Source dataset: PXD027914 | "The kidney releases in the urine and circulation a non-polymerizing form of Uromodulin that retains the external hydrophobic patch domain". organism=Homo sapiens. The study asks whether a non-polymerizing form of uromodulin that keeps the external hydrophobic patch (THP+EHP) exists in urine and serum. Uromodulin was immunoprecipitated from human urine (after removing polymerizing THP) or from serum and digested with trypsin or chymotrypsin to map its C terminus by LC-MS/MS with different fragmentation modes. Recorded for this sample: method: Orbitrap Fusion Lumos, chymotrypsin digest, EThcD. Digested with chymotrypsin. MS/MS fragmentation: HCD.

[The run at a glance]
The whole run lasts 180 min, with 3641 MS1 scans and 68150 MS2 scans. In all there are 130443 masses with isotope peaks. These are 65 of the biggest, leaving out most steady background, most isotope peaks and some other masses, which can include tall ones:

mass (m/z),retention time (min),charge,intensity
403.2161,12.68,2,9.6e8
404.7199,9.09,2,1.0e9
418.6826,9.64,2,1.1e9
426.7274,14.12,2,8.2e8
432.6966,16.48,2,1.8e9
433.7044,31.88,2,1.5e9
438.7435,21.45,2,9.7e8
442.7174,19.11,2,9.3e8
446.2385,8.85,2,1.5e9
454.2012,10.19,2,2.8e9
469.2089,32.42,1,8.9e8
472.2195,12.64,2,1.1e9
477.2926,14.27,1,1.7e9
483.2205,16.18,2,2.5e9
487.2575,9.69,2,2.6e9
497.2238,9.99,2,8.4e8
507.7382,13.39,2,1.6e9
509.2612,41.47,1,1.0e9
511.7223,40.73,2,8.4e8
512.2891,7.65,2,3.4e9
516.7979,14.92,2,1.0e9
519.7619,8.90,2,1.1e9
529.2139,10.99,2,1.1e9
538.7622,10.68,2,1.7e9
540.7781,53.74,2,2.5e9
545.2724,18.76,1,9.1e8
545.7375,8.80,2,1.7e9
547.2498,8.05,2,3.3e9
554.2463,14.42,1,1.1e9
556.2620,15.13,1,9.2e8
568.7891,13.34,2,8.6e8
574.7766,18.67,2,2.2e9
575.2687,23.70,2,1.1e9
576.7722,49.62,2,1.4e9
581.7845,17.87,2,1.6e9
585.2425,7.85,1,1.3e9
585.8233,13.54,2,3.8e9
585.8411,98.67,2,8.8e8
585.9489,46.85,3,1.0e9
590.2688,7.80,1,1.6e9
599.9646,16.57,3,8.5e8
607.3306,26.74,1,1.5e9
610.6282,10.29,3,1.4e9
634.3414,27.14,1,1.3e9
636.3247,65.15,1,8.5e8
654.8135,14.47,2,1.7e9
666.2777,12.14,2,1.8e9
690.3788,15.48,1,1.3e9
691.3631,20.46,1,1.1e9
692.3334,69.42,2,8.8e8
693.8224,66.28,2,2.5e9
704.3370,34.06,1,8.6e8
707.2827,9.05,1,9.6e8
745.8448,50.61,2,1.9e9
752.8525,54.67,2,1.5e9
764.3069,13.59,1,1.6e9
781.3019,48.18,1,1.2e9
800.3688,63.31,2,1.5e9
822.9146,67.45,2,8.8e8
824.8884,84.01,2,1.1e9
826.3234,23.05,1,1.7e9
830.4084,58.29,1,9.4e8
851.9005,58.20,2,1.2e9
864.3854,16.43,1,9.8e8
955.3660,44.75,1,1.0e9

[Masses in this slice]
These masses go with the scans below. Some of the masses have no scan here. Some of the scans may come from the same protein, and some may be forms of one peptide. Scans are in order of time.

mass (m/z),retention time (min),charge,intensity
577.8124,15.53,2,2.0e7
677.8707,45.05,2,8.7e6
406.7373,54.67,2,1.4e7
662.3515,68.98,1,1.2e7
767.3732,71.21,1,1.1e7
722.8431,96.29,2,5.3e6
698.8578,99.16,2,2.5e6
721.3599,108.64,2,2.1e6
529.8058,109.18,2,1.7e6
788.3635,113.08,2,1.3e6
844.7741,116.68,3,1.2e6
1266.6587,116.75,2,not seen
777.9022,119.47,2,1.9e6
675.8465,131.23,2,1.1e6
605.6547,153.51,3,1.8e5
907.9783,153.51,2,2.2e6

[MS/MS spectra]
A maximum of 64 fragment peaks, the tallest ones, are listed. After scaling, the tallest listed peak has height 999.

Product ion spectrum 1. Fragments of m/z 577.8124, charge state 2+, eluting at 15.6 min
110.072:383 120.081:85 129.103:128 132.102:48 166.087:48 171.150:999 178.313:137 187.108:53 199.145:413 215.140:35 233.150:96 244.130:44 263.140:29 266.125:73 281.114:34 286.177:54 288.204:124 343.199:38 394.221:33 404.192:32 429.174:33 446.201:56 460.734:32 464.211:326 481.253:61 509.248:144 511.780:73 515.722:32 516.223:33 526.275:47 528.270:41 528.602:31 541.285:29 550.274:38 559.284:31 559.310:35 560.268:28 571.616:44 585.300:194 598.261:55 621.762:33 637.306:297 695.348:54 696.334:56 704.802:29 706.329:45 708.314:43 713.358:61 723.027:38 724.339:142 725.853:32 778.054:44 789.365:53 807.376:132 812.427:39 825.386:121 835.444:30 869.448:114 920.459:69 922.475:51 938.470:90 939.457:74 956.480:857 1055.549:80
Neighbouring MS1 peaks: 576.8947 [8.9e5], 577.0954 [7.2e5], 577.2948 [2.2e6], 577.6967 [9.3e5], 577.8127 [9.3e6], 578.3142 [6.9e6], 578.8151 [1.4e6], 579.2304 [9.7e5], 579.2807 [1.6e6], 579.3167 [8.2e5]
Candidates, best first:
1) VVSGVQHQSTL 99%
Protein: Alpha-2-antiplasmin (SERPINF2, P08697)
Interpreted peaks:
- immonium H, 110.072
- y1, 132.102
- a2, 171.150
- int(VS), 187.108
- b2, 199.145
- y2-H2O, 215.140
- y2, 233.150
- int(VSG), 244.130
- int(QH), 266.125
- b3, 286.177
- b4, 343.199
- y5, 585.300
- y6-H2O, 695.348
- y6-NH3, 696.334
- y6, 713.358
- y7, 812.427
- b8, 835.444
- y8, 869.448
- b9, 922.475
- y9-H2O, 938.470
- y9-NH3, 939.457
- y9, 956.480
- y10, 1055.549

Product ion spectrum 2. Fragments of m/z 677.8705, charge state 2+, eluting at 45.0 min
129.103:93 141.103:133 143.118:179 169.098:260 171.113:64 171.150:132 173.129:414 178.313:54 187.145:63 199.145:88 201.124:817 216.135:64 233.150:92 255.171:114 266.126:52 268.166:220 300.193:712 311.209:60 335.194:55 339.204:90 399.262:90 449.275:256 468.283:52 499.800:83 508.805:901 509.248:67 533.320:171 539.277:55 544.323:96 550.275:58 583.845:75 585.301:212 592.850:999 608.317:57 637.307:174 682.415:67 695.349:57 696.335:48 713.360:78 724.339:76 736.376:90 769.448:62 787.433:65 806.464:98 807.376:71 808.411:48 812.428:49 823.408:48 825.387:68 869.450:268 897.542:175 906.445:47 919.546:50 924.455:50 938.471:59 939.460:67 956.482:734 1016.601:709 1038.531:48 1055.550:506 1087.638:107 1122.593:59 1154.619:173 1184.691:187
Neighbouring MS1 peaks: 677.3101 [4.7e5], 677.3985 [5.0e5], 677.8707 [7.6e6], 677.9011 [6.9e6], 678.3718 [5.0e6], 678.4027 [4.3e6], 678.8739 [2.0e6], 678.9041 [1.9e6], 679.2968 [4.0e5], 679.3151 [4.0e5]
Compared with scan 1, this peptide measures about 200.12 Da heavier. Recurring here: scan 1's y2, y5, y6, y7, y8, y9 and y10. Shifted by that mass: scan 1's b2 to 399.262 (b4 here), b9 to 1122.593 (b11 here).
Candidates, best first:
1) SLVVSGVQHQSTL 99%
Protein: Alpha-2-antiplasmin (SERPINF2, P08697)
Interpreted peaks:
- int(VV-CO), 171.150
- a2, 173.129
- int(VV), 199.145
- b2, 201.124
- y2, 233.150
- int(QH), 266.126
- b3, 300.193
- b4, 399.262
- b5-H2O, 468.283
- y5, 585.301
- y6-H2O, 695.349
- y6-NH3, 696.335
- y6, 713.360
- y7, 812.428
- y8, 869.450
- y9-H2O, 938.471
- y9-NH3, 939.460
- y9, 956.482
- y10-NH3, 1038.531
- y10, 1055.550
- b11, 1122.593
- y11, 1154.619

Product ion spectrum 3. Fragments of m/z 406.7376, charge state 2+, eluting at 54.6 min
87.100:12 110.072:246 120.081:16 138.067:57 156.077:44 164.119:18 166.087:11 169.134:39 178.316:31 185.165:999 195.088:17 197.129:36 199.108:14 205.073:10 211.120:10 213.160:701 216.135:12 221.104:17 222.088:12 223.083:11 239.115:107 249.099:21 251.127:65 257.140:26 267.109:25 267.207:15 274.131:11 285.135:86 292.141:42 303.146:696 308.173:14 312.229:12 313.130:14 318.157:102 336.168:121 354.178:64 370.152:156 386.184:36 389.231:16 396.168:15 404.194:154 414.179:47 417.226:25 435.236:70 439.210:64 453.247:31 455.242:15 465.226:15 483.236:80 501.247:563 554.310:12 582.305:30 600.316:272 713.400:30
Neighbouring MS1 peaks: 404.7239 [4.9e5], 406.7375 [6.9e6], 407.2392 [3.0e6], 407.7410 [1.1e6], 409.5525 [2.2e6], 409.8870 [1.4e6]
Candidates, best first:
1) VLVPTHF 99%
Protein: Alpha-2-antiplasmin (SERPINF2, P08697)
Interpreted peaks:
- immonium H, 110.072
- immonium F, 120.081
- y1, 166.087
- int(VP-CO), 169.134
- a2, 185.165
- int(VP), 197.129
- int(PT), 199.108
- int(TH-CO), 211.120
- b2, 213.160
- int(TH-H2O), 221.104
- int(TH), 239.115
- y4++, 251.127
- y2-H2O, 285.135
- y2, 303.146
- b3, 312.229
- int(PTH-H2O), 318.157
- int(PTH), 336.168
- y3-H2O, 386.184
- y3, 404.194
- int(VPTH), 435.236
- y4-H2O, 483.236
- y4, 501.247
- y5-H2O, 582.305
- y5, 600.316
- y6, 713.400

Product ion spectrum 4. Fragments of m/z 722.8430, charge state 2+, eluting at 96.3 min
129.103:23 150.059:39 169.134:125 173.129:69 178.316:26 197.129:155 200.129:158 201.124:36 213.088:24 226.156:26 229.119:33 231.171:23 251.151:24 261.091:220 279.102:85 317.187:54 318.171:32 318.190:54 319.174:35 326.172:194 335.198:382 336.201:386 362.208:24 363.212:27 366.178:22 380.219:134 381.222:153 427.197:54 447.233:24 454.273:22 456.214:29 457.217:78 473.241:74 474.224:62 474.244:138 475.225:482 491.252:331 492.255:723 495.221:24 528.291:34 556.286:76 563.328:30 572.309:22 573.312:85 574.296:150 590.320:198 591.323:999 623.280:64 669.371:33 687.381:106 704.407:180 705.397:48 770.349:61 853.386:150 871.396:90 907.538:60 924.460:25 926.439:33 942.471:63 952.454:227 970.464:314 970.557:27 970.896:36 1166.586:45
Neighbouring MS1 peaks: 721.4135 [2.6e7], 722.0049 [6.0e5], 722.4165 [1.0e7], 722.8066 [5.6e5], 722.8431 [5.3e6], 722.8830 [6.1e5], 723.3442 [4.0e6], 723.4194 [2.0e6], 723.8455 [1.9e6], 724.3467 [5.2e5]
Candidates, best first:
1) HLDEQFTVPVEM 99%
Protein: Alpha-2-antiplasmin (SERPINF2, P08697)
Interpreted peaks:
- y1, 150.059
- b2, 251.151
- y2-H2O, 261.091
- y2, 279.102
- int(PVE), 326.172
- b3, 366.178
- b7-H2O++, 427.197
- y4-H2O, 457.217
- y4, 475.225
- b4, 495.221
- y5-H2O, 556.286
- y5, 574.296
- b5, 623.280
- b6, 770.349
- b7-H2O, 853.386
- b7, 871.396
- a8, 942.471
- b8-H2O, 952.454
- b8, 970.464
- b10, 1166.586

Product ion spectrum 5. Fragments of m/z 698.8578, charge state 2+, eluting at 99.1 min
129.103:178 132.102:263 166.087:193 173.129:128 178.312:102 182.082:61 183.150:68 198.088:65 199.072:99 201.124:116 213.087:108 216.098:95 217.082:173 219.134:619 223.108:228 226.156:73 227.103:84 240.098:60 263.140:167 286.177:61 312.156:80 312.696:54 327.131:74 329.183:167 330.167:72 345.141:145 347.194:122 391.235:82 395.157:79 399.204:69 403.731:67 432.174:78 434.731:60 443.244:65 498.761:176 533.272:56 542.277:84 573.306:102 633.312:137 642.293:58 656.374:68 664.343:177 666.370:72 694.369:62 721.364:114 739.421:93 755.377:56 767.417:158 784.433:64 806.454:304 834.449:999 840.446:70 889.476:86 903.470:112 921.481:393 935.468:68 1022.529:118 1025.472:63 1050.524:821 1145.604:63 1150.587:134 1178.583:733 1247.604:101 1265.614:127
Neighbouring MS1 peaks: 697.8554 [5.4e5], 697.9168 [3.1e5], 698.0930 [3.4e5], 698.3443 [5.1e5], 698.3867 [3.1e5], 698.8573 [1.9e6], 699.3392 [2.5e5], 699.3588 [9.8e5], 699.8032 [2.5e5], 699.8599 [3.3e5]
Candidates, best first:
1) (pyro)-QAPDLRGISEQSL 99%
Protein: Alpha-2-antiplasmin (SERPINF2, P08697)
Interpreted peaks:
- y1, 132.102
- int(QS-H2O), 198.088
- int(SE-H2O), 199.072
- y2-H2O, 201.124
- int(PD), 213.087
- int(QS), 216.098
- int(SE), 217.082
- y2, 219.134
- int(SEQ-H2O), 327.131
- y3-H2O, 329.183
- y3-NH3, 330.167
- int(SEQ), 345.141
- y3, 347.194
- b4, 395.157
- int(SEQS), 432.174
- b12++, 633.312
- b6, 664.343
- b7, 721.364
- a8, 806.454
- b8, 834.449
- y8, 889.476
- b9-H2O, 903.470
- b9, 921.481
- a10, 1022.529
- b10, 1050.524
- a11, 1150.587
- b11, 1178.583
- b12-H2O, 1247.604
- b12, 1265.614

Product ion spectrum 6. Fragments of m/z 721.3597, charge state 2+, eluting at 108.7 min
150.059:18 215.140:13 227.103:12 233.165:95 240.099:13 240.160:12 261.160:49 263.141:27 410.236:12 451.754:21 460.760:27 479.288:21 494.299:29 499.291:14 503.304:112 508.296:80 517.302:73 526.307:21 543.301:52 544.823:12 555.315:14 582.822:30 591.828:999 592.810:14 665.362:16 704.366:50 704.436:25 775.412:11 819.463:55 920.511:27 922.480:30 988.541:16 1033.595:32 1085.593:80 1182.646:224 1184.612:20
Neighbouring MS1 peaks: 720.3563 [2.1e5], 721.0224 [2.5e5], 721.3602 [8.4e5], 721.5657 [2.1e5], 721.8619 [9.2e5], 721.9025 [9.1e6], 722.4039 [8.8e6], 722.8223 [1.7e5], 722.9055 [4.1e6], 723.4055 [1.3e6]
Candidates, best first:
1) EQPEIQVAHFPF 60%
Protein: Alpha-2-antiplasmin (SERPINF2, P08697), if the peptide is right
Interpreted peaks:
- b2-H2O, 240.099
- y2, 263.141
- y10++, 592.810
- y10, 1184.612

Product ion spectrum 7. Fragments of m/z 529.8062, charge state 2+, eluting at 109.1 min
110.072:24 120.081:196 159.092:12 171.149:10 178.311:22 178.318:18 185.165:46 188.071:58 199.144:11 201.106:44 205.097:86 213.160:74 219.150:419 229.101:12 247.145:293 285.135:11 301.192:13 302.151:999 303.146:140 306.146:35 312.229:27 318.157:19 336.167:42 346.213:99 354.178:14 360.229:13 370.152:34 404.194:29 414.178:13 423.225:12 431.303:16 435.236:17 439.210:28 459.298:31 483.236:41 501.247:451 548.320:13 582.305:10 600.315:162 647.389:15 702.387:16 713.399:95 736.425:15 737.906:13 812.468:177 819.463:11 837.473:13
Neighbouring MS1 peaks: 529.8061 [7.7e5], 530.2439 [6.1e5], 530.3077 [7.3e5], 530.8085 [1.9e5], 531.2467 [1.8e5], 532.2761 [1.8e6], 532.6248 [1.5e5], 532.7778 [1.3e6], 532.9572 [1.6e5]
Compared with scan 3, the neutral mass is about 246.14 Da heavier. Recurring here: that scan's y2, y3, y4, y5 and y6. Moved by the same mass: that scan's b2 to 459.298 (b4 here).
Candidates, best first:
1) FVVLVPTHF 99%
Protein: Alpha-2-antiplasmin (SERPINF2, P08697)
Interpreted peaks:
- immonium H, 110.072
- immonium F, 120.081
- int(VV-CO), 171.149
- int(VL-CO), 185.165
- int(VV), 199.144
- int(VL), 213.160
- a2, 219.150
- b2, 247.145
- y2-H2O, 285.135
- y2, 303.146
- int(VVL), 312.229
- int(PTH-H2O), 318.157
- int(PTH), 336.167
- b3, 346.213
- y3, 404.194
- a4, 431.303
- int(VPTH), 435.236
- b4, 459.298
- y4-H2O, 483.236
- y4, 501.247
- y5-H2O, 582.305
- y5, 600.315
- y6, 713.399
- y7, 812.468

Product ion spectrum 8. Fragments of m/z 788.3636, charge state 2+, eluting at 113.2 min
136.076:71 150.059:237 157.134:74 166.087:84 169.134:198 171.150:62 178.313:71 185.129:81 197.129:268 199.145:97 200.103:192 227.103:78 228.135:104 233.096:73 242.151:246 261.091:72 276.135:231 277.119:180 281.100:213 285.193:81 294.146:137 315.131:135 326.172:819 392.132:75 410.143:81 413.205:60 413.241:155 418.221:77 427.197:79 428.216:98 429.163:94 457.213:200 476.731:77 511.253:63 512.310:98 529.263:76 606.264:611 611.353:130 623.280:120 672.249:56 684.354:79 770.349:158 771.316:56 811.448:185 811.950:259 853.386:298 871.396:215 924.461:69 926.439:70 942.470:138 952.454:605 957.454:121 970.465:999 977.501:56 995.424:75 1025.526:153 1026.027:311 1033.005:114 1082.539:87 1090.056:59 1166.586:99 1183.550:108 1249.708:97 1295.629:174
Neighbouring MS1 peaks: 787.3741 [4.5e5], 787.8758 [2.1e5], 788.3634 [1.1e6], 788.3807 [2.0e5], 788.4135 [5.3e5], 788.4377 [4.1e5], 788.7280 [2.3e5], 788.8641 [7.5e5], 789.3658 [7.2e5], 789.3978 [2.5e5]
Compared with scan 4, the neutral mass is about 131.04 Da heavier. Shared peaks include that scan's b5, b6, b7, b8, b10 and y1. Moved by the same mass: that scan's y2 to 410.143 (y3 here), y4 to 606.264 (y5 here).
Candidates, best first:
1) HLDEQFTVPVEMM 99%
Protein: Alpha-2-antiplasmin (SERPINF2, P08697)
Interpreted peaks:
- y1, 150.059
- y2, 281.100
- int(PVE), 326.172
- y3-H2O, 392.132
- y3, 410.143
- b7-H2O++, 427.197
- int(PVEM), 457.213
- b8-H2O++, 476.731
- y5, 606.264
- b5, 623.280
- b6, 770.349
- b7-H2O, 853.386
- b7, 871.396
- a8, 942.470
- b8-H2O, 952.454
- b8, 970.465
- b10, 1166.586
- b11, 1295.629

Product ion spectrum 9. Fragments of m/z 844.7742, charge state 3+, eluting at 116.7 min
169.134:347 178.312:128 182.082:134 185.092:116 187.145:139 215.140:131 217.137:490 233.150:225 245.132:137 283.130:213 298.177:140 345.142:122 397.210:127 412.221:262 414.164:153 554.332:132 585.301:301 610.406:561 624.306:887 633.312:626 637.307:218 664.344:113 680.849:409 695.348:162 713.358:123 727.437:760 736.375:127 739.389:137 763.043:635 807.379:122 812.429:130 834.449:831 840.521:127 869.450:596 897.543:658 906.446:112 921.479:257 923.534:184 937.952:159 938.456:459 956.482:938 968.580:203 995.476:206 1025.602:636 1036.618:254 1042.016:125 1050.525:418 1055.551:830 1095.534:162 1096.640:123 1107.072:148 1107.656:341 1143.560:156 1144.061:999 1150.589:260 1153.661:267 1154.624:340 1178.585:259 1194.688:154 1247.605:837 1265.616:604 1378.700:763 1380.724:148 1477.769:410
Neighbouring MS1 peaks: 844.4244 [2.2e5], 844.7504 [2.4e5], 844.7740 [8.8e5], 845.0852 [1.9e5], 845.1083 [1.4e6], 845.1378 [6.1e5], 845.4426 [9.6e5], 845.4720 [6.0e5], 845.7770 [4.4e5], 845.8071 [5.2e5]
Relative to scan 5, this peptide measures about 1135.60 Da heavier. Recurring here: that scan's b6, b8, b9, b10, b11, b12 and b12++.
Candidates, best first:
1) (pyro)-QAPDLRGISEQSLVVSGVQHQSTL 99%
Protein: Alpha-2-antiplasmin (SERPINF2, P08697)
Interpreted peaks:
- y2-H2O, 215.140
- y2, 233.150
- int(SEQ), 345.142
- int(APDL), 397.210
- y5, 585.301
- b12-H2O++, 624.306
- b12++, 633.312
- b6, 664.344
- b13-H2O++, 680.849
- y6-H2O, 695.348
- y6, 713.358
- b14++, 739.389
- y7, 812.429
- b8, 834.449
- y8, 869.450
- b9, 921.479
- y9, 956.482
- b10, 1050.525
- y10, 1055.551
- b21++, 1107.072
- b22++, 1150.589
- y11, 1154.624
- b11, 1178.585
- b12-H2O, 1247.605
- b12, 1265.616
- b13, 1378.700
- b14, 1477.769

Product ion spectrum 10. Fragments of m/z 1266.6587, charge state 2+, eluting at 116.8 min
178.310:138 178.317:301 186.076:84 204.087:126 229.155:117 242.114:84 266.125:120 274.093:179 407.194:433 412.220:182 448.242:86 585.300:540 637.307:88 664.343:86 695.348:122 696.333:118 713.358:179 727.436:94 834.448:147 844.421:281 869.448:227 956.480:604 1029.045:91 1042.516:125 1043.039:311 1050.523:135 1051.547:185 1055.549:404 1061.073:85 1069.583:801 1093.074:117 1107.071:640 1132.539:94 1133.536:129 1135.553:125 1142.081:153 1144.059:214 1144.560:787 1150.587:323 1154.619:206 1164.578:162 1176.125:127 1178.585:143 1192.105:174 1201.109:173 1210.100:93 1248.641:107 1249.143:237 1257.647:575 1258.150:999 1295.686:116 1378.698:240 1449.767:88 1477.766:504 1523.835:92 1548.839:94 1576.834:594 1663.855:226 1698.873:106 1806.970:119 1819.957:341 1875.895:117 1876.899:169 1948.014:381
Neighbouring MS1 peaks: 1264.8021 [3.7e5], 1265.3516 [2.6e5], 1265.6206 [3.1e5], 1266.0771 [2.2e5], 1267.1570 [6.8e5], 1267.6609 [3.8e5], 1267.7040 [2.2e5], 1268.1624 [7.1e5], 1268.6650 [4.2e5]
The same neutral mass as scan 9, at another charge and at about the same time. Recurring here: scan 9's b21++, b22++, y5, y6, y8, y9, y10 and y11.
Candidates, best first:
1) (pyro)-QAPDLRGISEQSLVVSGVQHQSTL 99%
Protein: Alpha-2-antiplasmin (SERPINF2, P08697)
Interpreted peaks:
- int(QH), 266.125
- y4, 448.242
- y5, 585.300
- b6, 664.343
- y6-H2O, 695.348
- y6-NH3, 696.333
- y6, 713.358
- b8, 834.448
- y8, 869.448
- y9, 956.480
- b20++, 1043.039
- b10, 1050.523
- y10, 1055.549
- y20-NH3++, 1061.073
- y20++, 1069.583
- b21++, 1107.071
- b22-NH3++, 1142.081
- b22++, 1150.587
- y11, 1154.619
- b11, 1178.585
- b23-H2O++, 1192.105
- b23++, 1201.109
- precursor-H2O++, 1257.647
- precursor-NH3++, 1258.150
- b13, 1378.698
- a14, 1449.767
- b14, 1477.766
- a15, 1548.839
- b15, 1576.834
- b16, 1663.855
- y16, 1698.873
- b18, 1819.957
- b19, 1948.014

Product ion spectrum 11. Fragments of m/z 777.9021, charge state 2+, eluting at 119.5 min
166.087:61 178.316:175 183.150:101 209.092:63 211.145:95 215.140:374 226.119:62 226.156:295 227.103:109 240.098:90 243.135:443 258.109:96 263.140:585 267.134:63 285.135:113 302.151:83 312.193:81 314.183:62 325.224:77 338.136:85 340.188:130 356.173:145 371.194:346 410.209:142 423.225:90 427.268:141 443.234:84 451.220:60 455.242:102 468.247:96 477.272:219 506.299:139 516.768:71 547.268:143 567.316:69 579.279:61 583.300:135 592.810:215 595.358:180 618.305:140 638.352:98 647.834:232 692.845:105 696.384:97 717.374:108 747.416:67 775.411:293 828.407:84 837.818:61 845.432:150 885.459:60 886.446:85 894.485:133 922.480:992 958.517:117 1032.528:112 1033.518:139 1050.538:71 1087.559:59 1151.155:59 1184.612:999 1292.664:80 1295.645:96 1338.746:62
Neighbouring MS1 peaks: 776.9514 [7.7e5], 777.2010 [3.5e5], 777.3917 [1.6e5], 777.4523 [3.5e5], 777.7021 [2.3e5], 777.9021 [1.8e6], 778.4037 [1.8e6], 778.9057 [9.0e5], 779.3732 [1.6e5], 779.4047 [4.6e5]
Candidates, best first:
1) LEQPEIQVAHFPF 99%
Protein: Alpha-2-antiplasmin (SERPINF2, P08697)
Interpreted peaks:
- y1, 166.087
- int(PE-H2O), 209.092
- a2, 215.140
- int(QP), 226.119
- int(PE), 227.103
- int(EQ-H2O), 240.098
- b2, 243.135
- int(EQ), 258.109
- y2, 263.140
- int(HF), 285.135
- int(PEI), 340.188
- int(AHF), 356.173
- b3, 371.194
- y3, 410.209
- b4-NH3, 451.220
- int(VAHF), 455.242
- b4, 468.247
- y4, 547.268
- int(PEIQV), 567.316
- b5-H2O, 579.279
- y10++, 592.810
- y5, 618.305
- int(PEIQVA), 638.352
- y11-H2O++, 647.834
- y6, 717.374
- y7-NH3, 828.407
- y7, 845.432
- y8, 958.517
- y9, 1087.559
- y10, 1184.612
- b11, 1292.664
- y11-NH3, 1295.645

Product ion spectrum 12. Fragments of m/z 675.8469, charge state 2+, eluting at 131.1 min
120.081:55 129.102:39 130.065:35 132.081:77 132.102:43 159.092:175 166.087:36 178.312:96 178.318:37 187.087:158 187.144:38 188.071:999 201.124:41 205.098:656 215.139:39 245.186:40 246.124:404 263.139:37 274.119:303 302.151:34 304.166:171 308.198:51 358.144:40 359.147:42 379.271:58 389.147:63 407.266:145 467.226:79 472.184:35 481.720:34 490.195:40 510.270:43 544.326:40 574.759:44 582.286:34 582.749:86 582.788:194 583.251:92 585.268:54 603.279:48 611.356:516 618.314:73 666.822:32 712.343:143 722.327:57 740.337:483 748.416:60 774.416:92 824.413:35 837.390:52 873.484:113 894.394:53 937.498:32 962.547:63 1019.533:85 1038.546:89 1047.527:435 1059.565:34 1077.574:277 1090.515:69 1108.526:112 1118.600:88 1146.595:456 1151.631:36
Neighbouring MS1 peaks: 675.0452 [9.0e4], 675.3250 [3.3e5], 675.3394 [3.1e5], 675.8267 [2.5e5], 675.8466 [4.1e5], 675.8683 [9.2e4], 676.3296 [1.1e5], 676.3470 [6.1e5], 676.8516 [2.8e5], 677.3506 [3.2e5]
Candidates, best first:
1) SWDTLHPPLVW 99%
Protein: Alpha-2-antiplasmin (SERPINF2, P08697)
Interpreted peaks:
- immonium W, 159.092
- y1-H2O, 187.087
- int(TL-CO), 187.144
- y1, 205.098
- int(TL), 215.139
- a2, 246.124
- b2, 274.119
- y2, 304.166
- int(PPL), 308.198
- b3, 389.147
- int(PPLV), 407.266
- int(DTLH), 467.226
- b4-H2O, 472.184
- b4, 490.195
- b5-H2O, 585.268
- b5, 603.279
- y5, 611.356
- a6, 712.343
- b6-H2O, 722.327
- b6, 740.337
- y6, 748.416
- b7, 837.390
- y8, 962.547
- a9, 1019.533
- b9, 1047.527
- y9-H2O, 1059.565
- y9, 1077.574
- a10, 1118.600
- b10, 1146.595

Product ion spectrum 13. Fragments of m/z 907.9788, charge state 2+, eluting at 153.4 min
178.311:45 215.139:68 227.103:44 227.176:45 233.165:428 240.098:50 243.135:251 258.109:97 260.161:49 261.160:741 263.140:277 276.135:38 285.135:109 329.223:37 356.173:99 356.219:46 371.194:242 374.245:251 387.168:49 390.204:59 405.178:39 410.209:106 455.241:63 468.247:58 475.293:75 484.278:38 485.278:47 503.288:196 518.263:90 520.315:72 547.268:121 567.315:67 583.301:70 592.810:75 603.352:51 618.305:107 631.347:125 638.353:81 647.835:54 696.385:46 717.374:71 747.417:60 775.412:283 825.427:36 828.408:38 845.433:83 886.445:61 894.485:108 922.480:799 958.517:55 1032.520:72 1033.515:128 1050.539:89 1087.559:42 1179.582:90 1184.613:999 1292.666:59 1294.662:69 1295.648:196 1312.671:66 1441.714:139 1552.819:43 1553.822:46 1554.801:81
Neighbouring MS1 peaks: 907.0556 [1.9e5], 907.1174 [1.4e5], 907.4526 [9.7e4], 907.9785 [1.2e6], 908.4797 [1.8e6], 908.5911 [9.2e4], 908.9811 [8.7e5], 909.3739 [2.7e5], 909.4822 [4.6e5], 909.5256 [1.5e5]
Against scan 11, the neutral mass is about 260.15 Da heavier. Shared peaks include scan 11's y4, y5, y6, y7, y8, y9, y10 and y10++. Moved by the same mass: that scan's b2 to 503.288 (b4 here), b3 to 631.347 (b5 here), b11 to 1552.819 (b13 here).
Candidates, best first:
1) FLLEQPEIQVAHFPF 99%
Protein: Alpha-2-antiplasmin (SERPINF2, P08697)
Interpreted peaks:
- int(LE-CO), 215.139
- int(PE), 227.103
- int(LL), 227.176
- a2, 233.165
- int(EQ-H2O), 240.098
- int(LE), 243.135
- int(EQ), 258.109
- b2, 261.160
- y2, 263.140
- int(HF), 285.135
- int(AHF), 356.173
- int(LLE), 356.219
- int(LEQ), 371.194
- b3, 374.245
- y3, 410.209
- int(VAHF), 455.241
- int(LEQP), 468.247
- a4, 475.293
- int(LLEQ), 484.278
- b4-H2O, 485.278
- b4, 503.288
- y4, 547.268
- int(PEIQV), 567.315
- y10++, 592.810
- a5, 603.352
- y5, 618.305
- b5, 631.347
- int(PEIQVA), 638.353
- y11-H2O++, 647.835
- y6, 717.374
- y7-NH3, 828.408
- y7, 845.433
- y8, 958.517
- y9, 1087.559
- y10, 1184.613
- y11-H2O, 1294.662
- y11-NH3, 1295.648
- y11, 1312.671
- y12, 1441.714
- b13, 1552.819
- b13 13C, 1553.822
- y13, 1554.801

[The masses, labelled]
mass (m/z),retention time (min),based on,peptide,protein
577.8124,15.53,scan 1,VVSGVQHQSTL,SERPINF2
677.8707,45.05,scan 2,SLVVSGVQHQSTL,SERPINF2
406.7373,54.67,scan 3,VLVPTHF,SERPINF2
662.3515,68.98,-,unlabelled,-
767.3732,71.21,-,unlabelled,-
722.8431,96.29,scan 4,HLDEQFTVPVEM,SERPINF2
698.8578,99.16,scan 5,(pyro)-QAPDLRGISEQSL,SERPINF2
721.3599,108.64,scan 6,EQPEIQVAHFPF (uncertain),"SERPINF2, if the peptide is right"
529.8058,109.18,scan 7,FVVLVPTHF,SERPINF2
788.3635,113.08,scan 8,HLDEQFTVPVEMM,SERPINF2
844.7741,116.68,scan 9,(pyro)-QAPDLRGISEQSLVVSGVQHQSTL,SERPINF2
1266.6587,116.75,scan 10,(pyro)-QAPDLRGISEQSLVVSGVQHQSTL,SERPINF2
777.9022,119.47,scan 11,LEQPEIQVAHFPF,SERPINF2
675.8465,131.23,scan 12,SWDTLHPPLVW,SERPINF2
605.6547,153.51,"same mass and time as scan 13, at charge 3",FLLEQPEIQVAHFPF,SERPINF2
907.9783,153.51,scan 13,FLLEQPEIQVAHFPF,SERPINF2

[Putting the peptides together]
- Scans 1, 2, 3, 4, 5, 7, 8, 9, 10, 11, 12 and 13: 11 peptides of Alpha-2-antiplasmin (SERPINF2, P08697). These scans cover residues 256-268, 278-292, 298-306, 318-328 and 361-384 of its 491 residues. Scan 6 may belong here too.